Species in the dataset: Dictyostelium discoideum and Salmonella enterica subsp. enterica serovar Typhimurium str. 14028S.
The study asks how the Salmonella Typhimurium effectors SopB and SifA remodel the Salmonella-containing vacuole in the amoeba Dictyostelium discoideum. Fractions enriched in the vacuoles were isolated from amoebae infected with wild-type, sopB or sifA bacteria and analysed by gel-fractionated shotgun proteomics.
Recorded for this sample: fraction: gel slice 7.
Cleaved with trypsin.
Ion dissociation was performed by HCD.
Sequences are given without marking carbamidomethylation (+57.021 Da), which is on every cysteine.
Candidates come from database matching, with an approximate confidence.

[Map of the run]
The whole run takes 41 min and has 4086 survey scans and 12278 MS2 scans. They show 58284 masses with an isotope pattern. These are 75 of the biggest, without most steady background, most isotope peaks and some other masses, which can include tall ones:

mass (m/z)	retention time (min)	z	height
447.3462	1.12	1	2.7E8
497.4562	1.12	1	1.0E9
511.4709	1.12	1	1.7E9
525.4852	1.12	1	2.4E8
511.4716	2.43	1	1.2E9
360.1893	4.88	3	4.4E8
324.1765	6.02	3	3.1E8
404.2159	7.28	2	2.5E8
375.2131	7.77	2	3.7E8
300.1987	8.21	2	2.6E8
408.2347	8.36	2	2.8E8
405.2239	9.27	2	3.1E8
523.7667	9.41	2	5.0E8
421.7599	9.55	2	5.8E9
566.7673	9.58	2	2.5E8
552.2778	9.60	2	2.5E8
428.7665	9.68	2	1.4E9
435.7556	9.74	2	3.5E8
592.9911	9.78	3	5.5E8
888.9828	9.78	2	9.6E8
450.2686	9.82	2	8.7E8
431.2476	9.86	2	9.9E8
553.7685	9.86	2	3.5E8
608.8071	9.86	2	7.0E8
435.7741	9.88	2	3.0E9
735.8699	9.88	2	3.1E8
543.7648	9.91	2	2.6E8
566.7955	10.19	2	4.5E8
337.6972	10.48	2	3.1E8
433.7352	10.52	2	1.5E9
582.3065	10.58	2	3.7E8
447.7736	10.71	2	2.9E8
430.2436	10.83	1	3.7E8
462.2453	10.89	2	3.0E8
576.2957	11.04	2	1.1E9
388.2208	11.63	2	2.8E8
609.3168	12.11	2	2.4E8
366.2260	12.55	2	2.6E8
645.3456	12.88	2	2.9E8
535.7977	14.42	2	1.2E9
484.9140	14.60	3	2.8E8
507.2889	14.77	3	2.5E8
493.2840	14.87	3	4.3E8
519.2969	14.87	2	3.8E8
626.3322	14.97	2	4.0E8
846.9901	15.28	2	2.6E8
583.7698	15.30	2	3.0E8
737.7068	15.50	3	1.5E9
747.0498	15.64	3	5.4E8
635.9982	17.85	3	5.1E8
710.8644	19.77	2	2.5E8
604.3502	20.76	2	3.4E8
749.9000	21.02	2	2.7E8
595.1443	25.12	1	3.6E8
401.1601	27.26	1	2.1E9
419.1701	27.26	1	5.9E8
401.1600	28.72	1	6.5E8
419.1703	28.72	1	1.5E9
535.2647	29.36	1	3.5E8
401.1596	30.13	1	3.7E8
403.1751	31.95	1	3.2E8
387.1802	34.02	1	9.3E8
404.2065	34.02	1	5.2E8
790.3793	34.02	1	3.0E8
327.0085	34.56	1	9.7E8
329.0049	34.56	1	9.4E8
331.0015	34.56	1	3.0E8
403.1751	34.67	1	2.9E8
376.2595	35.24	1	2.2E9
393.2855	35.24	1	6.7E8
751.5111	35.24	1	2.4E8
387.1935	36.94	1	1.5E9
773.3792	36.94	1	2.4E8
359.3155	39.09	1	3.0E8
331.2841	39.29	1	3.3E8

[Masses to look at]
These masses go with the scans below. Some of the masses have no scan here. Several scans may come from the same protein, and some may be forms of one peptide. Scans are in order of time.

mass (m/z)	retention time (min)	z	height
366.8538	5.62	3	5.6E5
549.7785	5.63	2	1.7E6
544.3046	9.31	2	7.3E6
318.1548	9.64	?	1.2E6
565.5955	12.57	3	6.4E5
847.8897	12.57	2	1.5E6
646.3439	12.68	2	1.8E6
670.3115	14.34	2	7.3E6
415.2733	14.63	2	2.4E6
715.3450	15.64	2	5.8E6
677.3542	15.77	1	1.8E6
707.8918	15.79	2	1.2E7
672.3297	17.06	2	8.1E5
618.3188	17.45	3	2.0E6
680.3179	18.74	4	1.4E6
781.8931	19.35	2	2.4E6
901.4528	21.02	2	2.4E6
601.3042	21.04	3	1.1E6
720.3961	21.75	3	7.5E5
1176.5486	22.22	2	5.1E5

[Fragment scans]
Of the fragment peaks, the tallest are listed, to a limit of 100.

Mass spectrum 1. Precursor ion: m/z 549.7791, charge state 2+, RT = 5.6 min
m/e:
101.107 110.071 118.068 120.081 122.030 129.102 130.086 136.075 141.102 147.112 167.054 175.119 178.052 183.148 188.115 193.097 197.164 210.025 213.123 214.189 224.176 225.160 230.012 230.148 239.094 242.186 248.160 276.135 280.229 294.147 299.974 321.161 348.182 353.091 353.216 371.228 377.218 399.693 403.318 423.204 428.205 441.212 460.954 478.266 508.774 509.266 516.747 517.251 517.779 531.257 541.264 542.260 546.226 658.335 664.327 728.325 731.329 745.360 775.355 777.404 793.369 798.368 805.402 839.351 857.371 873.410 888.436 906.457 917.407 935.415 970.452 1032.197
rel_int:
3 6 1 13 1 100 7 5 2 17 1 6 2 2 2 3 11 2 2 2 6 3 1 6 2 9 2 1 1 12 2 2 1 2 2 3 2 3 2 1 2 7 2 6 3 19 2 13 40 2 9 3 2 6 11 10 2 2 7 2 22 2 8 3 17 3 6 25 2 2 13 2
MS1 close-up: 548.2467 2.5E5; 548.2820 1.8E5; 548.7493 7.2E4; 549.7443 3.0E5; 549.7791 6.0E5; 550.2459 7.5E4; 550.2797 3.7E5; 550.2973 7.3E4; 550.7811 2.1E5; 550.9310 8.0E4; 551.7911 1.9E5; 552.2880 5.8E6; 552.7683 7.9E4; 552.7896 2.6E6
Best match: KLEGETFM(+15.99)K 99%
Source protein: Gamma-soluble NSF attachment protein (snpC, Q9U9R7)
Annotation: [(129.102, "y1-H2O"), (517.779, "precursor-CH4SO²⁺"), (906.457, "y8-CH4SO"), (793.369, "y7-CH4SO"), (857.371, "y7"), (147.112, "y1"), (120.081, "imm F"), (970.452, "y8"), (294.147, "y2"), (664.327, "y6-CH4SO"), (728.325, "y6"), (541.264, "precursor-NH3²⁺"), (242.186, "b2"), (805.402, "b7"), (130.086, "y1-NH3"), (441.212, "y3"), (888.436, "b8-CH4SO"), (478.266, "y4-CH4SO"), (230.148, "y2-CH4SO"), (224.176, "b2-H2O"), (658.335, "b6"), (542.260, "y4"), (101.107, "a1"), (839.351, "y7-H2O"), (371.228, "b3"), (225.160, "b2-NH3"), (377.218, "y3-CH4SO"), (353.216, "b3-H2O"), (935.415, "b8-NH3"), (321.161, "b6-NH3²⁺"), (214.189, "a2"), (276.135, "y2-H2O"), (423.204, "y3-H2O")]

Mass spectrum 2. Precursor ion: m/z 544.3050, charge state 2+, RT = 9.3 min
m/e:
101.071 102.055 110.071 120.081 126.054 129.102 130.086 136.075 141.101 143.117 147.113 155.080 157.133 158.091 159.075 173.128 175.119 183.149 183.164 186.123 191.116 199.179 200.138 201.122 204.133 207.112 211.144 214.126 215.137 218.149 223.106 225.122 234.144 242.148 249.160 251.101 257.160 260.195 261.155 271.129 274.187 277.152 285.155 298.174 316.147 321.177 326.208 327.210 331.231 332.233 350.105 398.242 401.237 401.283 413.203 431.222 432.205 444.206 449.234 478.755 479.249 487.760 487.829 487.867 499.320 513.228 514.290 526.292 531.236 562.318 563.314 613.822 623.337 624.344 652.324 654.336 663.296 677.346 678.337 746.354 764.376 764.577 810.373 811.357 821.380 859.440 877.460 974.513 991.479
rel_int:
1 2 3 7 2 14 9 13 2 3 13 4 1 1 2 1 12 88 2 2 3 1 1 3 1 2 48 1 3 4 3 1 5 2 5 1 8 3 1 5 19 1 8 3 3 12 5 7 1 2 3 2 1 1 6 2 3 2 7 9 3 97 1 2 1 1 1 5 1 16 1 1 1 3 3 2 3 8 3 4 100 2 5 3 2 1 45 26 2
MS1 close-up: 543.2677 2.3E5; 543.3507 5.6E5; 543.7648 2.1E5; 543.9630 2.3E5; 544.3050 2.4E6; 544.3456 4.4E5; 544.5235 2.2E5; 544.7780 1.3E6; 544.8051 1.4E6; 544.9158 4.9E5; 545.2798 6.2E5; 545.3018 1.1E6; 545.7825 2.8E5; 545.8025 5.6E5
Best match: IPISDIQSSK 99%
Source protein: Transmembrane protein (DDB_G0291057, Q54FA9)
Annotation: [(764.376, "y7"), (487.760, "y9²⁺"), (183.149, "a2"), (211.144, "b2"), (877.460, "y8"), (974.513, "y9"), (562.318, "y5"), (129.102, "y1-H2O"), (147.113, "y1"), (321.177, "y3"), (130.086, "y1-NH3"), (478.755, "y9-H2O²⁺"), (677.346, "y6"), (449.234, "y4"), (413.203, "int. PISD"), (234.144, "y2"), (298.174, "int. PIS"), (316.147, "int. ISD"), (201.122, "int. IS"), (432.205, "y4-NH3"), (479.249, "y9-NH3²⁺"), (444.206, "int. SDIQ"), (431.222, "y4-H2O"), (242.148, "int. IQ"), (101.071, "imm Q"), (173.128, "int. IS-CO")]

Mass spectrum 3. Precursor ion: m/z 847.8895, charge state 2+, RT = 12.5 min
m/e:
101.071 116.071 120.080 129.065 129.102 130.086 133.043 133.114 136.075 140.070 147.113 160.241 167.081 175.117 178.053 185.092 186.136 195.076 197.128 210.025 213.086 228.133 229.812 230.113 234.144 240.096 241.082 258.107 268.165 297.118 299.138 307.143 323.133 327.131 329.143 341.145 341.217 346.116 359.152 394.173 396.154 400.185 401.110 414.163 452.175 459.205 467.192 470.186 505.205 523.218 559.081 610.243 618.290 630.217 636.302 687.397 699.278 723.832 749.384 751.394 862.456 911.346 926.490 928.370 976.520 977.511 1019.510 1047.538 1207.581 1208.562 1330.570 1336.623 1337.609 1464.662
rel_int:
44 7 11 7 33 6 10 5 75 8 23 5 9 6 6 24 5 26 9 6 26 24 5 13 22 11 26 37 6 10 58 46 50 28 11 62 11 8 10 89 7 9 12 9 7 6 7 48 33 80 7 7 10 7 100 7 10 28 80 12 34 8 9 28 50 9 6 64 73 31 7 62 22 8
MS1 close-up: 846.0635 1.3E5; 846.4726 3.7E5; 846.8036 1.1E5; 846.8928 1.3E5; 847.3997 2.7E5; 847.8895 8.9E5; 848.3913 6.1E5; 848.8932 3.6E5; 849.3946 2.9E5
Best match: ETQECANLLLESCK 98%
Source protein: Gamma-soluble NSF attachment protein (snpC, Q9U9R7)
Annotation: [(636.302, "y5"), (394.173, "y3"), (523.218, "y4"), (749.384, "y6"), (1207.581, "y10"), (1047.538, "y9"), (1336.623, "y11"), (341.145, "b3-H2O"), (976.520, "y8"), (470.186, "b4-H2O"), (307.143, "y2"), (101.071, "imm Q"), (258.107, "int. QE"), (129.102, "y1-H2O"), (505.205, "y4-H2O"), (928.370, "b8-H2O"), (723.832, "y12-H2O²⁺"), (213.086, "b2-H2O"), (228.133, "int. NL"), (147.113, "y1"), (230.113, "int. TQ"), (341.217, "int. NLL"), (240.096, "int. QE-H2O"), (133.043, "imm C(cam)"), (359.152, "b3"), (618.290, "y5-H2O"), (346.116, "int. CAN"), (630.217, "b5-H2O"), (130.086, "y1-NH3"), (459.205, "int. CANL")]

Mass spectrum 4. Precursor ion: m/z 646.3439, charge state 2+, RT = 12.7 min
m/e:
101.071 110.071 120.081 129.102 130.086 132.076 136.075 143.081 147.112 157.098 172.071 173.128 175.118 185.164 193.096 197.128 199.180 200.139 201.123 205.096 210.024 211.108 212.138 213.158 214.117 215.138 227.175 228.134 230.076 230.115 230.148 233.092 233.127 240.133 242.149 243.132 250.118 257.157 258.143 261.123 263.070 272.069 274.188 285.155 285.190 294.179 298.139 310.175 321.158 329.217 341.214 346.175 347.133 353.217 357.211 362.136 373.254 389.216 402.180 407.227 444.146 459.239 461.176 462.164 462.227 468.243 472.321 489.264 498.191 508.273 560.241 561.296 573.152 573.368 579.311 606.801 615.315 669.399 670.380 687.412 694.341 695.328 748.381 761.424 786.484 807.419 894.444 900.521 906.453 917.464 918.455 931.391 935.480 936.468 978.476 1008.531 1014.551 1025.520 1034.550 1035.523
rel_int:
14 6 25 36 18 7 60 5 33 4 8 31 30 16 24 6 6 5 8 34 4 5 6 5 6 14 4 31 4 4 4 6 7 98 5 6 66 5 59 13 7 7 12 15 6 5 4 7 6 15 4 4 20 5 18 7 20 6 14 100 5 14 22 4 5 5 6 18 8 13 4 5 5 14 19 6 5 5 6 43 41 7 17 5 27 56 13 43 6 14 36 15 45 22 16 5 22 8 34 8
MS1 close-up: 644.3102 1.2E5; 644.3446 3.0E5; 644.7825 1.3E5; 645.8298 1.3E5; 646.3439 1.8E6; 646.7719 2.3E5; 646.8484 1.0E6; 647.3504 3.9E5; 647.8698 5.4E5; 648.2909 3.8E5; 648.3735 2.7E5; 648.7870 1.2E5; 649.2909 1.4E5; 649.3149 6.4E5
Best match: GSIVQIDATPYK 90%
Source protein: Small ribosomal subunit protein eS8 (rps8, Q54E24)
Annotation: [(407.227, "y3"), (240.133, "b3-H2O"), (136.075, "imm Y"), (258.143, "b3"), (807.419, "y7"), (935.480, "y8"), (694.341, "y6"), (918.455, "y8-NH3"), (129.102, "y1-H2O"), (1034.550, "y9"), (147.112, "y1"), (228.134, "int. VQ"), (173.128, "int. SI-CO"), (579.311, "y5"), (357.211, "b4"), (130.086, "y1-NH3"), (185.164, "int. IV-CO"), (329.217, "a4"), (101.071, "imm Q"), (459.239, "y8-H2O²⁺"), (917.464, "y8-H2O"), (508.273, "y4"), (261.123, "int. PY"), (201.123, "int. SI"), (310.175, "y2"), (233.127, "int. PY-CO"), (389.216, "y3-H2O"), (213.158, "int. IV"), (561.296, "y5-H2O"), (468.243, "y8²⁺"), (200.139, "int. VQ-CO"), (242.149, "int. QI"), (341.214, "int. IVQ"), (230.148, "a3")]

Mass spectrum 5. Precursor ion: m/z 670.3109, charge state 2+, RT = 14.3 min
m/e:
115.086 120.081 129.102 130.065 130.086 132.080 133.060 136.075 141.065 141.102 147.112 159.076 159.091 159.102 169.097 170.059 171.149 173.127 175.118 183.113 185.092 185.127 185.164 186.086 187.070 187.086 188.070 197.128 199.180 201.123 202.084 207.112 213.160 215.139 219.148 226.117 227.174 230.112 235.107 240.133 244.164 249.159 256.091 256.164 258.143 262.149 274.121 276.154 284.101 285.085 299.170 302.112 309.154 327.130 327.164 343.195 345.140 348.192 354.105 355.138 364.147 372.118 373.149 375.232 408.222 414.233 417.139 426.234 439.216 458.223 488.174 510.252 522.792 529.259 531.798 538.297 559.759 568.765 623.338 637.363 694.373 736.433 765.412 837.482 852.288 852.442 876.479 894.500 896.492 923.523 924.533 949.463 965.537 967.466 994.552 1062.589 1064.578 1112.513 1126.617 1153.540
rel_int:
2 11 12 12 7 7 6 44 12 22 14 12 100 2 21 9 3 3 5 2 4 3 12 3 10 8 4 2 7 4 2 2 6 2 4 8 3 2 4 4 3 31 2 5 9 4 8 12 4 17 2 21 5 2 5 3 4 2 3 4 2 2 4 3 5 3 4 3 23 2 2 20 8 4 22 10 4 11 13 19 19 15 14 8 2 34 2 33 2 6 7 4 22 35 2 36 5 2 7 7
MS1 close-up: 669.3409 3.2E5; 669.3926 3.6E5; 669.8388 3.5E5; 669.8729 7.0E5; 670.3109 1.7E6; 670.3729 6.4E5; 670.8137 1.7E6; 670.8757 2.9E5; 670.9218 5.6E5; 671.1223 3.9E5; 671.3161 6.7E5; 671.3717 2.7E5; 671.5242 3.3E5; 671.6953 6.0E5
Best match: ADWDSAALAYEK 99%
Source protein: Gamma-soluble NSF attachment protein (snpC, Q9U9R7)
Annotation: [(159.091, "imm W"), (136.075, "imm Y"), (967.466, "y9"), (852.442, "y8"), (439.216, "y3"), (302.112, "int. DW"), (510.252, "y4"), (694.373, "y6"), (147.112, "y1"), (765.412, "y7"), (623.338, "y5"), (276.154, "y2"), (129.102, "y1-H2O"), (159.076, "a2"), (568.765, "y10-NH3²⁺"), (187.070, "b2"), (258.143, "y2-H2O"), (1153.540, "y10"), (130.086, "y1-NH3"), (256.164, "int. AAL"), (345.140, "int. DSAA"), (417.139, "int. DWD"), (355.138, "b3-H2O"), (949.463, "y9-H2O"), (235.107, "int. AY"), (373.149, "b3"), (343.195, "int. SAAL"), (185.127, "int. AL"), (230.112, "int. SAA"), (207.112, "int. AY-CO"), (364.147, "int. AYE"), (488.174, "b4"), (348.192, "int. LAY")]

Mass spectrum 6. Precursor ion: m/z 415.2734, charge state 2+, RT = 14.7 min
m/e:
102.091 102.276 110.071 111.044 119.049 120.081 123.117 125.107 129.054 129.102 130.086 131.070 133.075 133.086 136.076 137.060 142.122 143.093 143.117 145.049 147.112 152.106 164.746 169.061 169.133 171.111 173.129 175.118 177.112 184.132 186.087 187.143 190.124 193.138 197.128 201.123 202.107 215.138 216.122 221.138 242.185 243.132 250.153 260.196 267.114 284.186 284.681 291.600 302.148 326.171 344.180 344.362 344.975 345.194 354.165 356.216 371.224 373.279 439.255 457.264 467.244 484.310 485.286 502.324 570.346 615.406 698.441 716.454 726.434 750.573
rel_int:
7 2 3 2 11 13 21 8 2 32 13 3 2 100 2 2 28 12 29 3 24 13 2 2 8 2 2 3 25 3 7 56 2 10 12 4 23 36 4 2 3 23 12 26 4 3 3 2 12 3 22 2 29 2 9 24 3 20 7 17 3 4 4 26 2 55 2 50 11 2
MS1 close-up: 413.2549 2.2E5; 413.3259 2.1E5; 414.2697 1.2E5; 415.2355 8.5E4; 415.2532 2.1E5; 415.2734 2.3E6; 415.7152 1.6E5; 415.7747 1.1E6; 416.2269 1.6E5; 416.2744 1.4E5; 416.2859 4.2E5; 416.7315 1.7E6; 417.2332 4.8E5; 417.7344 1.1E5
Best match: LTIELLK 98%
Source protein: ATP synthase subunit alpha, mitochondrial (atp1, Q9XPJ9)
Annotation: [(187.143, "a2"), (615.406, "y5"), (716.454, "y6"), (215.138, "b2"), (129.102, "y1-H2O"), (502.324, "y4"), (260.196, "y2"), (356.216, "int. IEL"), (147.112, "y1"), (344.180, "int. TIE"), (373.279, "y3"), (457.264, "b4"), (130.086, "y1-NH3"), (197.128, "b2-H2O"), (439.255, "b4-H2O"), (484.310, "y4-H2O"), (326.171, "int. TIE-H2O"), (242.185, "y2-H2O"), (698.441, "y6-H2O"), (570.346, "b5")]

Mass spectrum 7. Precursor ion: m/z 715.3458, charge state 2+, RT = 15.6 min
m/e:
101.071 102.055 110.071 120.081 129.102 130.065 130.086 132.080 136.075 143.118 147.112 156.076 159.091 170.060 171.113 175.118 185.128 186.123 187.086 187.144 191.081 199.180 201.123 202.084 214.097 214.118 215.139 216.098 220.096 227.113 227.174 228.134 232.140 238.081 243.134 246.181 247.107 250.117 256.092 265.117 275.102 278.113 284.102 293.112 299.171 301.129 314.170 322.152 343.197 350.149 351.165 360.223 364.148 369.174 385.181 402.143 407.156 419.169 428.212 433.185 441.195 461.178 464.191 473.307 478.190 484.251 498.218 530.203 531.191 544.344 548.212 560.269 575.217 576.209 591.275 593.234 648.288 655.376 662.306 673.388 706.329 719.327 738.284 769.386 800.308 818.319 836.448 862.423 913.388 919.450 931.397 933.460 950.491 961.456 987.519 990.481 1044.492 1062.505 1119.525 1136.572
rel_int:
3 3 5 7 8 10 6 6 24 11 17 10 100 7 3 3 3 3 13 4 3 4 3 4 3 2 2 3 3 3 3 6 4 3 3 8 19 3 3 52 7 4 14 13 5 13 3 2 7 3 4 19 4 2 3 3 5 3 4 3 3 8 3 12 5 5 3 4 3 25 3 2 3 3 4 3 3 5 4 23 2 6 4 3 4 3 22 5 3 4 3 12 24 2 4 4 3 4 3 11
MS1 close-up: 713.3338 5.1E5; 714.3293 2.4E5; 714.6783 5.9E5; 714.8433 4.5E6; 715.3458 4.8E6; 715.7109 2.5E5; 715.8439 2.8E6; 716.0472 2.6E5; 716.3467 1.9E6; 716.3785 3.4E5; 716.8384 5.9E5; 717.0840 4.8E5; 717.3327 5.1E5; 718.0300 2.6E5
Best match: EYWNYEALNVK picked at isotope +1 99%
Source protein: Casein kinase II subunit alpha (casK, Q02720)
Annotation: [(159.091, "imm W"), (265.117, "a2"), (544.344, "y5"), (950.491, "y8"), (136.075, "imm Y"), (673.388, "y6"), (836.448, "y7"), (360.223, "y3"), (147.112, "y1"), (293.112, "b2"), (301.129, "int. WN"), (473.307, "y4"), (933.460, "y8-NH3"), (1136.572, "y9"), (129.102, "y1-H2O"), (246.181, "y2"), (461.178, "b3-H2O"), (275.102, "b2-H2O"), (343.197, "y3-NH3"), (130.086, "y1-NH3"), (228.134, "int. LN"), (299.171, "int. ALN"), (655.376, "y6-H2O"), (407.156, "int. NYE"), (478.190, "int. NYEA"), (364.148, "int. YEA"), (738.284, "b5-H2O"), (278.113, "int. NY"), (428.212, "int. EALN"), (250.117, "int. NY-CO"), (102.055, "a1"), (576.209, "b4-NH3"), (186.123, "int. NV-CO"), (314.170, "int. EAL"), (575.217, "b4-H2O"), (464.191, "int. YWN"), (350.149, "int. YW"), (593.234, "b4"), (185.128, "int. AL"), (214.118, "int. NV"), (706.329, "precursor-NH3²⁺"), (322.152, "int. YW-CO")]

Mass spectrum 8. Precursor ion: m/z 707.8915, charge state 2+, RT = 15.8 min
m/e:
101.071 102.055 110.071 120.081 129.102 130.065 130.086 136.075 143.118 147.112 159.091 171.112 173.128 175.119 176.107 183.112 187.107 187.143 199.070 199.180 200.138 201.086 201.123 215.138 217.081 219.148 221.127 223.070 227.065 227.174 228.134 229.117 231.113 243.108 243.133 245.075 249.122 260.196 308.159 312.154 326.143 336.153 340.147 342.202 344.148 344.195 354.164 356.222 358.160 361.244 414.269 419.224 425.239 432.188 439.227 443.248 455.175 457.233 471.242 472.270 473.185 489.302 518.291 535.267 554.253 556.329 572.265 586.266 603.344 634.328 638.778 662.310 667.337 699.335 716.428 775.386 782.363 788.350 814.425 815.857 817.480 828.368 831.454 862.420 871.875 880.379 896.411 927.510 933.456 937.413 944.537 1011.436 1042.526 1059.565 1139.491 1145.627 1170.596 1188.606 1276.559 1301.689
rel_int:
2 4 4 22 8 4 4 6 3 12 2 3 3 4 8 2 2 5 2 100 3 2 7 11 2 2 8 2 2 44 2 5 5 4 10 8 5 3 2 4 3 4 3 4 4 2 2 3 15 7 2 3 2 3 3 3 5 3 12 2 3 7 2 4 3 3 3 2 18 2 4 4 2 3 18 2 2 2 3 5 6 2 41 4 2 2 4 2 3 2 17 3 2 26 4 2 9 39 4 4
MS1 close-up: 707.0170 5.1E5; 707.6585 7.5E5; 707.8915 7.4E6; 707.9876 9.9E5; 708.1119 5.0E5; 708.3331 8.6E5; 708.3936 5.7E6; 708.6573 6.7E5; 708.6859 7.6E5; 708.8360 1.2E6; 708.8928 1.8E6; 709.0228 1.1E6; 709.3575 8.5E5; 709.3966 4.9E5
Best match: LLEDIDLNQTIK 99%
Source protein: Gamma-soluble NSF attachment protein (snpC, Q9U9R7)
Annotation: [(199.180, "a2"), (227.174, "b2"), (831.454, "y7"), (1188.606, "y10"), (1059.565, "y9"), (716.428, "y6"), (603.344, "y5"), (944.537, "y8"), (358.160, "int. LED"), (471.242, "b4"), (147.112, "y1"), (215.138, "int. TI"), (243.133, "int. LE"), (1170.596, "y10-H2O"), (129.102, "y1-H2O"), (245.075, "int. ED"), (201.123, "int. DI-CO"), (361.244, "y3"), (489.302, "y4"), (229.117, "int. DI"), (187.143, "int. TI-CO"), (130.086, "y1-NH3"), (102.055, "imm E"), (342.202, "int. IDL"), (1301.689, "y11"), (243.108, "int. NQ"), (814.425, "y7-NH3"), (473.185, "int. EDID"), (260.196, "y2"), (340.147, "int. LED-H2O"), (443.248, "a4"), (200.138, "int. LN-CO"), (228.134, "int. LN"), (227.065, "int. ED-H2O"), (101.071, "imm Q"), (217.081, "int. ED-CO"), (472.270, "y4-NH3"), (927.510, "y8-NH3")]

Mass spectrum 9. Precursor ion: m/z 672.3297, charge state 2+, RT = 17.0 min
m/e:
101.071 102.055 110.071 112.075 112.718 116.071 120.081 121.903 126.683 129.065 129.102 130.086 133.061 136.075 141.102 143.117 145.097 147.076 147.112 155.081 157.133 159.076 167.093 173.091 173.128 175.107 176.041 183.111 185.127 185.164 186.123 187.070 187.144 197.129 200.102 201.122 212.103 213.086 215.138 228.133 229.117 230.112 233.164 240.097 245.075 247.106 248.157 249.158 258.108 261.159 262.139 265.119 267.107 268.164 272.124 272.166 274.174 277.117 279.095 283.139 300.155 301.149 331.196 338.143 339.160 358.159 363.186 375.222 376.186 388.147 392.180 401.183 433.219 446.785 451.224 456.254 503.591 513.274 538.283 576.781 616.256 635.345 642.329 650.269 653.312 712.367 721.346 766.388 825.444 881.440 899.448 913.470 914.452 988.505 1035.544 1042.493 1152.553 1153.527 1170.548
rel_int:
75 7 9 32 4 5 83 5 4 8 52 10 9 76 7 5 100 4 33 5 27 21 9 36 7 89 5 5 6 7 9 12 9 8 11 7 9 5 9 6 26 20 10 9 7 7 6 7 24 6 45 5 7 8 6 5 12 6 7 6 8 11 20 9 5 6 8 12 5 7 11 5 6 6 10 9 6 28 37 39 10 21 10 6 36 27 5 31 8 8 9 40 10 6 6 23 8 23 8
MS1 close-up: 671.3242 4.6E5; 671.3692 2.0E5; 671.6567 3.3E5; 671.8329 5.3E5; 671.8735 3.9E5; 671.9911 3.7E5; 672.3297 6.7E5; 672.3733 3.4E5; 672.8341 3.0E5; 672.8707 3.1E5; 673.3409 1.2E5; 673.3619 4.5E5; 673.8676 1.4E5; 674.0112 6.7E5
Best match: TAQEFLDYLDK picked at isotope +1 99%
Source protein: Flavin-dependent thymidylate synthase (thyA, P15808)
Annotation: [(145.097, "a2"), (120.081, "imm F"), (136.075, "imm Y"), (101.071, "imm Q"), (129.102, "y1-H2O"), (262.139, "y2"), (913.470, "y7"), (576.781, "y9-H2O²⁺"), (538.283, "y4"), (173.091, "b2"), (653.312, "y5"), (147.112, "y1"), (766.388, "y6"), (229.117, "int. LD"), (258.108, "int. QE"), (1153.527, "y9-NH3"), (1042.493, "y8"), (230.112, "int. QE-CO"), (375.222, "y3"), (200.102, "int. AQ"), (392.180, "int. LDY"), (301.149, "b3"), (233.164, "int. FL-CO"), (130.086, "y1-NH3"), (240.097, "int. QE-H2O"), (1152.553, "y9-H2O"), (1170.548, "y9"), (201.122, "int. LD-CO"), (279.095, "int. DY"), (102.055, "imm E"), (261.159, "int. FL"), (277.117, "int. EF"), (283.139, "b3-H2O"), (376.186, "int. FLD"), (155.081, "b2-H2O")]

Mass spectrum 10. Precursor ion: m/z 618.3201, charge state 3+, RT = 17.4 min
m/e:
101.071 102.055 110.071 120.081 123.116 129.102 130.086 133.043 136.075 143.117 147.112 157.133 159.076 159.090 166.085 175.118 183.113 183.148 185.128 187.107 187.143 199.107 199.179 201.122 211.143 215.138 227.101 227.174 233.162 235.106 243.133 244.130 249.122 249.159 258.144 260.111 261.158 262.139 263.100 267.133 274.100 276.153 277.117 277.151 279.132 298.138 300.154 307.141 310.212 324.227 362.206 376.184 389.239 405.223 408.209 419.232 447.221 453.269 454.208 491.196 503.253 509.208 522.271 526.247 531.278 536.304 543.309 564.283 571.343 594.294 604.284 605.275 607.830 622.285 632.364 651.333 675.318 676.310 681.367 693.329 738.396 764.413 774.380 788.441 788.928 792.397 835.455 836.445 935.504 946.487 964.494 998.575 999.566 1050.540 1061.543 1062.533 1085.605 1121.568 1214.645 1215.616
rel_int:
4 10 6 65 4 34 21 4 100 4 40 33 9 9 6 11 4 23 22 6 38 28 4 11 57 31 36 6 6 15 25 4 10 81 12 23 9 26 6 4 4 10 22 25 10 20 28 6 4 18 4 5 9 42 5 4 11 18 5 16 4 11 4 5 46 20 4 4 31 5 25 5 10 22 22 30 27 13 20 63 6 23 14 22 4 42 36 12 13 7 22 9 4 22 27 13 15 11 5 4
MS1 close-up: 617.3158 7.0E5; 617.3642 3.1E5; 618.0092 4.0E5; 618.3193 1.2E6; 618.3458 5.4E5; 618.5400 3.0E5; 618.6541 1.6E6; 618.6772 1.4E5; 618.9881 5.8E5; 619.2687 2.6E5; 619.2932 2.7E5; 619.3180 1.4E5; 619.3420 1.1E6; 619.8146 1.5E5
Best match: ENQHLAVPEAIDFLEK 99%
Source protein: Casein kinase II subunit alpha (casK, Q02720)
Annotation: [(120.081, "imm F"), (693.329, "b6"), (531.278, "y9²⁺"), (792.397, "b7"), (147.112, "y1"), (835.455, "y7"), (129.102, "y1-H2O"), (651.333, "y5"), (300.154, "int. AID"), (675.318, "b6-H2O"), (1061.543, "y9"), (604.284, "b5-H2O"), (764.413, "y6"), (964.494, "y8"), (130.086, "y1-NH3"), (298.138, "int. PEA"), (536.304, "y4"), (491.196, "b4-H2O"), (774.380, "b7-H2O"), (258.144, "y2-H2O"), (509.208, "b4"), (447.221, "int. AIDF"), (102.055, "a1"), (276.153, "y2"), (389.239, "y3"), (946.487, "y8-H2O"), (110.071, "imm H"), (376.184, "int. IDF"), (526.247, "int. PEAID"), (522.271, "y9-H2O²⁺"), (101.071, "imm Q")]

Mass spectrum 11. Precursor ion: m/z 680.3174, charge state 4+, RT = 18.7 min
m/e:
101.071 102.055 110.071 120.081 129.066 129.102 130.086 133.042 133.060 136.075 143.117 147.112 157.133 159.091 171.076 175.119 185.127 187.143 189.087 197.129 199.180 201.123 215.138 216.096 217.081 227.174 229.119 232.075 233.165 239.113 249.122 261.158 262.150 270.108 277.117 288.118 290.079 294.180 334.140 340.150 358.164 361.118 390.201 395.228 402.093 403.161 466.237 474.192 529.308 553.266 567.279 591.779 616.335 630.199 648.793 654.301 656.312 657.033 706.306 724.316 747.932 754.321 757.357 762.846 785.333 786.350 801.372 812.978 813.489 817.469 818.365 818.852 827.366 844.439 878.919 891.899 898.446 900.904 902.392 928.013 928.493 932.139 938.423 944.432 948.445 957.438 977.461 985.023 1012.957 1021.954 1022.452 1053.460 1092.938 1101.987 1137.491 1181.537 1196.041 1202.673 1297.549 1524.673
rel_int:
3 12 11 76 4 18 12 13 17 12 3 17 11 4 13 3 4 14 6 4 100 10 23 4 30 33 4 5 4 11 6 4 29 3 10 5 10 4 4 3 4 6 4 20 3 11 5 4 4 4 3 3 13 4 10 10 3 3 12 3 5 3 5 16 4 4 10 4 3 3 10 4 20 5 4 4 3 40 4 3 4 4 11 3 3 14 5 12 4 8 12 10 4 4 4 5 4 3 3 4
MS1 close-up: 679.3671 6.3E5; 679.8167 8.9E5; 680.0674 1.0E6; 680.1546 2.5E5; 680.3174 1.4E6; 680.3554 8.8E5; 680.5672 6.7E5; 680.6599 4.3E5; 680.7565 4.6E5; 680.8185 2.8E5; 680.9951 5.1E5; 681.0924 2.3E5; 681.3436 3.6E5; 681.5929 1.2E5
Best match: LLTDACELFELDDKDHFSGDTFK picked at isotope +2 99%
Source protein: Gamma-soluble NSF attachment protein (snpC, Q9U9R7)
Annotation: [(199.180, "a2"), (120.081, "imm F"), (900.904, "y15²⁺"), (227.174, "b2"), (217.081, "int. TD"), (215.138, "int. LT"), (395.228, "y3"), (827.366, "y14²⁺"), (129.102, "y1-H2O"), (147.112, "y1"), (762.846, "y13²⁺"), (957.438, "y16²⁺"), (187.143, "int. LT-CO"), (133.042, "imm C(cam)"), (706.306, "y12²⁺"), (1022.452, "y17²⁺ iso1"), (102.055, "imm E"), (130.086, "y1-NH3"), (938.423, "y8"), (403.161, "int. CEL"), (110.071, "imm H"), (648.793, "y11²⁺"), (277.117, "int. FE"), (290.079, "int. CE"), (818.365, "y14-H2O²⁺"), (801.372, "y7"), (1053.460, "y9"), (201.123, "int. LD-CO"), (654.301, "y6"), (1021.954, "y17²⁺"), (189.087, "int. TD-CO"), (249.122, "int. TF"), (361.118, "int. ACE"), (1181.537, "y10"), (232.075, "int. AC"), (288.118, "int. TDA"), (818.852, "y14-NH3²⁺"), (1137.491, "y19²⁺"), (294.180, "y2"), (1012.957, "y17-H2O²⁺"), (891.899, "y15-H2O²⁺"), (1101.987, "y18²⁺"), (390.201, "int. ELF"), (197.129, "int. LT-H2O"), (229.119, "int. LD"), (233.165, "int. LF-CO"), (785.333, "b7-H2O"), (1524.673, "y13"), (261.158, "int. LF"), (898.446, "b8-H2O"), (656.312, "b6-H2O"), (948.445, "y16-H2O²⁺"), (270.108, "int. TDA-H2O"), (754.321, "y13-NH3²⁺"), (567.279, "y5")]

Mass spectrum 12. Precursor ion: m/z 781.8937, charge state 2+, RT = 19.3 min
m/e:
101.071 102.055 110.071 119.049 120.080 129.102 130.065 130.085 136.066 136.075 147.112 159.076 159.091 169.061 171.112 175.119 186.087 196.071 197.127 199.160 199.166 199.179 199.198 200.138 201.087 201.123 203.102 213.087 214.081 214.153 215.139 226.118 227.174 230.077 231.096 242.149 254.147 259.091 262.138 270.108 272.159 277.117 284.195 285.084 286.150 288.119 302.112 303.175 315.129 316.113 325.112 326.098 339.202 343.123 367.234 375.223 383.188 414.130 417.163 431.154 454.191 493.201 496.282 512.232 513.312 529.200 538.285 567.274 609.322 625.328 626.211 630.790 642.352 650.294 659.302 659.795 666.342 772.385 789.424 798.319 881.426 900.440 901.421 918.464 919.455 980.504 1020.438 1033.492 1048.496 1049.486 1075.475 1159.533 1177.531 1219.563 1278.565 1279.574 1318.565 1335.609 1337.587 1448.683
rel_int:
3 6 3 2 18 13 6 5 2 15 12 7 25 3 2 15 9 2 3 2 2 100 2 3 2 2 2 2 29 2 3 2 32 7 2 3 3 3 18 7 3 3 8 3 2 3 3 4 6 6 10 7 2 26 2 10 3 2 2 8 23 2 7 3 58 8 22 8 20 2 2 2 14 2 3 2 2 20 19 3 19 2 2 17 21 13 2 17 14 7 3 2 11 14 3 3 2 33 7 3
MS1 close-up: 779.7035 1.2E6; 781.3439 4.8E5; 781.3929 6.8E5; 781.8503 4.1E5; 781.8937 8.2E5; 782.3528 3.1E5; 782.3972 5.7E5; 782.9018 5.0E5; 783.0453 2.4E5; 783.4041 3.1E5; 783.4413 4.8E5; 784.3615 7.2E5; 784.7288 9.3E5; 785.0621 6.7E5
Best match: ILGTEEFYAYLDK picked at isotope +1 99%
Source protein: Casein kinase II subunit alpha (casK, Q02720)
Annotation: [(199.179, "a2"), (1335.609, "y11"), (227.174, "b2"), (538.285, "y4"), (919.455, "y7"), (772.385, "y6"), (609.322, "y5"), (120.080, "imm F"), (262.138, "y2"), (136.075, "imm Y"), (1048.496, "y8"), (129.102, "y1-H2O"), (147.112, "y1"), (1177.531, "y9"), (375.223, "y3"), (284.195, "b3"), (496.282, "b5-H2O"), (159.076, "int. GT"), (270.108, "int. GTE-H2O"), (102.055, "imm E"), (130.085, "y1-NH3"), (288.119, "int. GTE"), (254.147, "int. LGT-H2O"), (1279.574, "y10 iso1"), (659.302, "y11-H2O²⁺"), (259.091, "int. EE"), (1278.565, "y10"), (272.159, "int. LGT"), (277.117, "int. EF"), (1448.683, "y12"), (171.112, "int. LG"), (1318.565, "y11-NH3"), (417.163, "int. GTEE"), (231.096, "int. TE"), (659.795, "y11-NH3²⁺"), (1159.533, "y9-H2O"), (367.234, "b4-H2O"), (630.790, "y10-H2O²⁺"), (203.102, "int. TE-CO"), (213.087, "int. TE-H2O")]

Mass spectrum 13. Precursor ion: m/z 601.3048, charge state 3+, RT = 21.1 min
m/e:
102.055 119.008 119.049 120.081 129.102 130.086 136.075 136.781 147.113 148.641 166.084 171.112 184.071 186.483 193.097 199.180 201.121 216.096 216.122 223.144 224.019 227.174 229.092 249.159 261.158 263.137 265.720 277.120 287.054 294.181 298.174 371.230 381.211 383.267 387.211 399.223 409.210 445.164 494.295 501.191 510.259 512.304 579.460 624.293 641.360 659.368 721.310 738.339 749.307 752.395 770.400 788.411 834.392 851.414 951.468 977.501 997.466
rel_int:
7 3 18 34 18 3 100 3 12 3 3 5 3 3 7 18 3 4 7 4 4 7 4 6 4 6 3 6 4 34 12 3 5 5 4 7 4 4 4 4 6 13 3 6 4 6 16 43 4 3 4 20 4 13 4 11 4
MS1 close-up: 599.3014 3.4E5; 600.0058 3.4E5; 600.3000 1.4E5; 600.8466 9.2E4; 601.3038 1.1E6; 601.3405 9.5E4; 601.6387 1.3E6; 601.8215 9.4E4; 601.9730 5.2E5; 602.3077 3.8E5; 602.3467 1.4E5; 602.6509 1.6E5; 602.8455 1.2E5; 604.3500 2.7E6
Best match: TPSLIFEYINNTDFK 99%
Source protein: Casein kinase II subunit alpha (casK, Q02720)
Annotation: [(136.075, "imm Y"), (738.339, "y6"), (120.081, "imm F"), (294.181, "y2"), (788.411, "b7"), (129.102, "y1-H2O"), (199.180, "int. LI-CO"), (721.310, "y6-NH3"), (851.414, "y7"), (512.304, "b5"), (147.113, "y1"), (298.174, "int. PSL"), (227.174, "int. LI"), (399.223, "b4"), (102.055, "imm E"), (510.259, "y4"), (659.368, "b6"), (624.293, "y5"), (381.211, "b4-H2O"), (171.112, "a2"), (770.400, "b7-H2O"), (409.210, "y3"), (951.468, "b8"), (445.164, "int. NNTD"), (641.360, "b6-H2O"), (229.092, "int. NN"), (997.466, "y8-NH3"), (216.096, "int. NT"), (261.158, "int. IF"), (834.392, "y7-NH3"), (494.295, "b5-H2O"), (201.121, "int. SL"), (130.086, "y1-NH3"), (371.230, "a4")]

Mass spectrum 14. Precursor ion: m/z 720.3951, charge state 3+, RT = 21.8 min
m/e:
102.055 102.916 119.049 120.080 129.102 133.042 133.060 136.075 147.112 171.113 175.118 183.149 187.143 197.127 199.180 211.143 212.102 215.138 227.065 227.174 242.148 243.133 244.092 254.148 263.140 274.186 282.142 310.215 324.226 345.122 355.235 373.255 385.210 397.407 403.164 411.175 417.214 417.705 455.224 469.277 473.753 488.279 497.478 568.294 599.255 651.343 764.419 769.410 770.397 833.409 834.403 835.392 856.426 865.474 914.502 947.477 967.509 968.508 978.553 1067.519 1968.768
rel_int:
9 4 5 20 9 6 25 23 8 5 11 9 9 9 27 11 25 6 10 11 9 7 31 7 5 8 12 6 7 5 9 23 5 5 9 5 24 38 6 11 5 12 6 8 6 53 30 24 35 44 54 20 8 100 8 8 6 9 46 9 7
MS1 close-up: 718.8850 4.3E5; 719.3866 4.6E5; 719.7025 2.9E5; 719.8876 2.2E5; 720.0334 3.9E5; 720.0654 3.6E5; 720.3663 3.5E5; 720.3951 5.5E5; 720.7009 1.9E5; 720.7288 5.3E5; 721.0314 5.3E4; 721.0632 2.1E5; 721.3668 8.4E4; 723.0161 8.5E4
Best match: ILQNLCGGPNIITLYDVVR picked at isotope +1 99%
Source protein: Casein kinase II subunit alpha (casK, Q02720)
Annotation: [(865.474, "y7"), (651.343, "y5"), (978.553, "y8"), (764.419, "y6"), (199.180, "a2"), (212.102, "int. GGP"), (373.255, "y3"), (136.075, "imm Y"), (488.279, "y4"), (469.277, "b4"), (175.118, "y1"), (227.174, "b2"), (355.235, "b3"), (1067.519, "b10"), (274.186, "y2"), (856.426, "b8"), (133.042, "imm C(cam)")]

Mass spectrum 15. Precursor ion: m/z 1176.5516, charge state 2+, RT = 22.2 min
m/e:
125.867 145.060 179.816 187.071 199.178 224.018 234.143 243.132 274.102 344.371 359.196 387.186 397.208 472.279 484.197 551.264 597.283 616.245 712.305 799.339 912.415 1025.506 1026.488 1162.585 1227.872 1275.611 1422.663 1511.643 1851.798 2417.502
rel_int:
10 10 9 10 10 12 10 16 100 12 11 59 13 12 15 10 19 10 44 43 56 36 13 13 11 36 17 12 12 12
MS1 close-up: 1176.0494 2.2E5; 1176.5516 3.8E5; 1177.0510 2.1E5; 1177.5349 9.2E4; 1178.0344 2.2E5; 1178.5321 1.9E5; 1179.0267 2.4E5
Best match: SGELLNADEFSYILSGEEYSK picked at isotope +1 99%
Source protein: Transmembrane protein (DDB_G0291057, Q54FA9)
Annotation: [(274.102, "b3"), (387.186, "b4"), (912.415, "y8"), (712.305, "y6"), (799.339, "y7"), (1275.611, "y11"), (1025.506, "y9"), (597.283, "b6-NH3"), (1422.663, "y12"), (243.132, "int. EL"), (397.208, "y3"), (1851.798, "y16"), (234.143, "y2"), (187.071, "int. GE"), (145.060, "b2")]

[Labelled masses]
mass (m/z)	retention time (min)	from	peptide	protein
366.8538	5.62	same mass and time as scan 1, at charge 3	KLEGETFM(+15.99)K	snpC
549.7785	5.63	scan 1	KLEGETFM(+15.99)K	snpC
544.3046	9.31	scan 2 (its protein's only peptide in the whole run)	IPISDIQSSK	Transmembrane protein (Q54FA9) (rests on one peptide)
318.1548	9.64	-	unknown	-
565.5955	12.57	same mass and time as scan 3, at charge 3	ETQECANLLLESCK	snpC
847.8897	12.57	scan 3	ETQECANLLLESCK	snpC
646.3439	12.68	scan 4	GSIVQIDATPYK	rps8
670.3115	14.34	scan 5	ADWDSAALAYEK	snpC
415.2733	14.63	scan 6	LTIELLK	atp1
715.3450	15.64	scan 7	EYWNYEALNVK picked at isotope +1	casK
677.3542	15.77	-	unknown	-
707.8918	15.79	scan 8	LLEDIDLNQTIK	snpC
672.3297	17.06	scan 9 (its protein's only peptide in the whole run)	TAQEFLDYLDK picked at isotope +1	thyA (rests on one peptide)
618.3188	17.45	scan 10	ENQHLAVPEAIDFLEK	casK
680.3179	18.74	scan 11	LLTDACELFELDDKDHFSGDTFK picked at isotope +2	snpC
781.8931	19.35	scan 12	ILGTEEFYAYLDK picked at isotope +1	casK
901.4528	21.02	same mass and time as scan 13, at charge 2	TPSLIFEYINNTDFK	casK
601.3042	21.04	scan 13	TPSLIFEYINNTDFK	casK
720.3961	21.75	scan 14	ILQNLCGGPNIITLYDVVR picked at isotope +1	casK
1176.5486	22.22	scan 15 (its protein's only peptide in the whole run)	SGELLNADEFSYILSGEEYSK picked at isotope +1	Transmembrane protein (Q54FA9) (rests on one peptide)

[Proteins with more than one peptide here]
- Scans 1, 3, 5, 8 and 11: 5 peptides of Gamma-soluble NSF attachment protein (snpC, Q9U9R7). These scans cover residues 10-18, 33-44, 94-107 and 128-162 of its 324 residues.
- Scans 2 and 15: 2 peptides of Transmembrane protein (DDB_G0291057, Q54FA9). These scans cover residues 224-233 and 255-275 of its 344 residues.
- Scans 7, 10, 12, 13 and 14: 5 peptides of Casein kinase II subunit alpha (casK, Q02720). These scans cover residues 30-40, 92-110, 116-130, 256-268 and 296-311 of its 337 residues.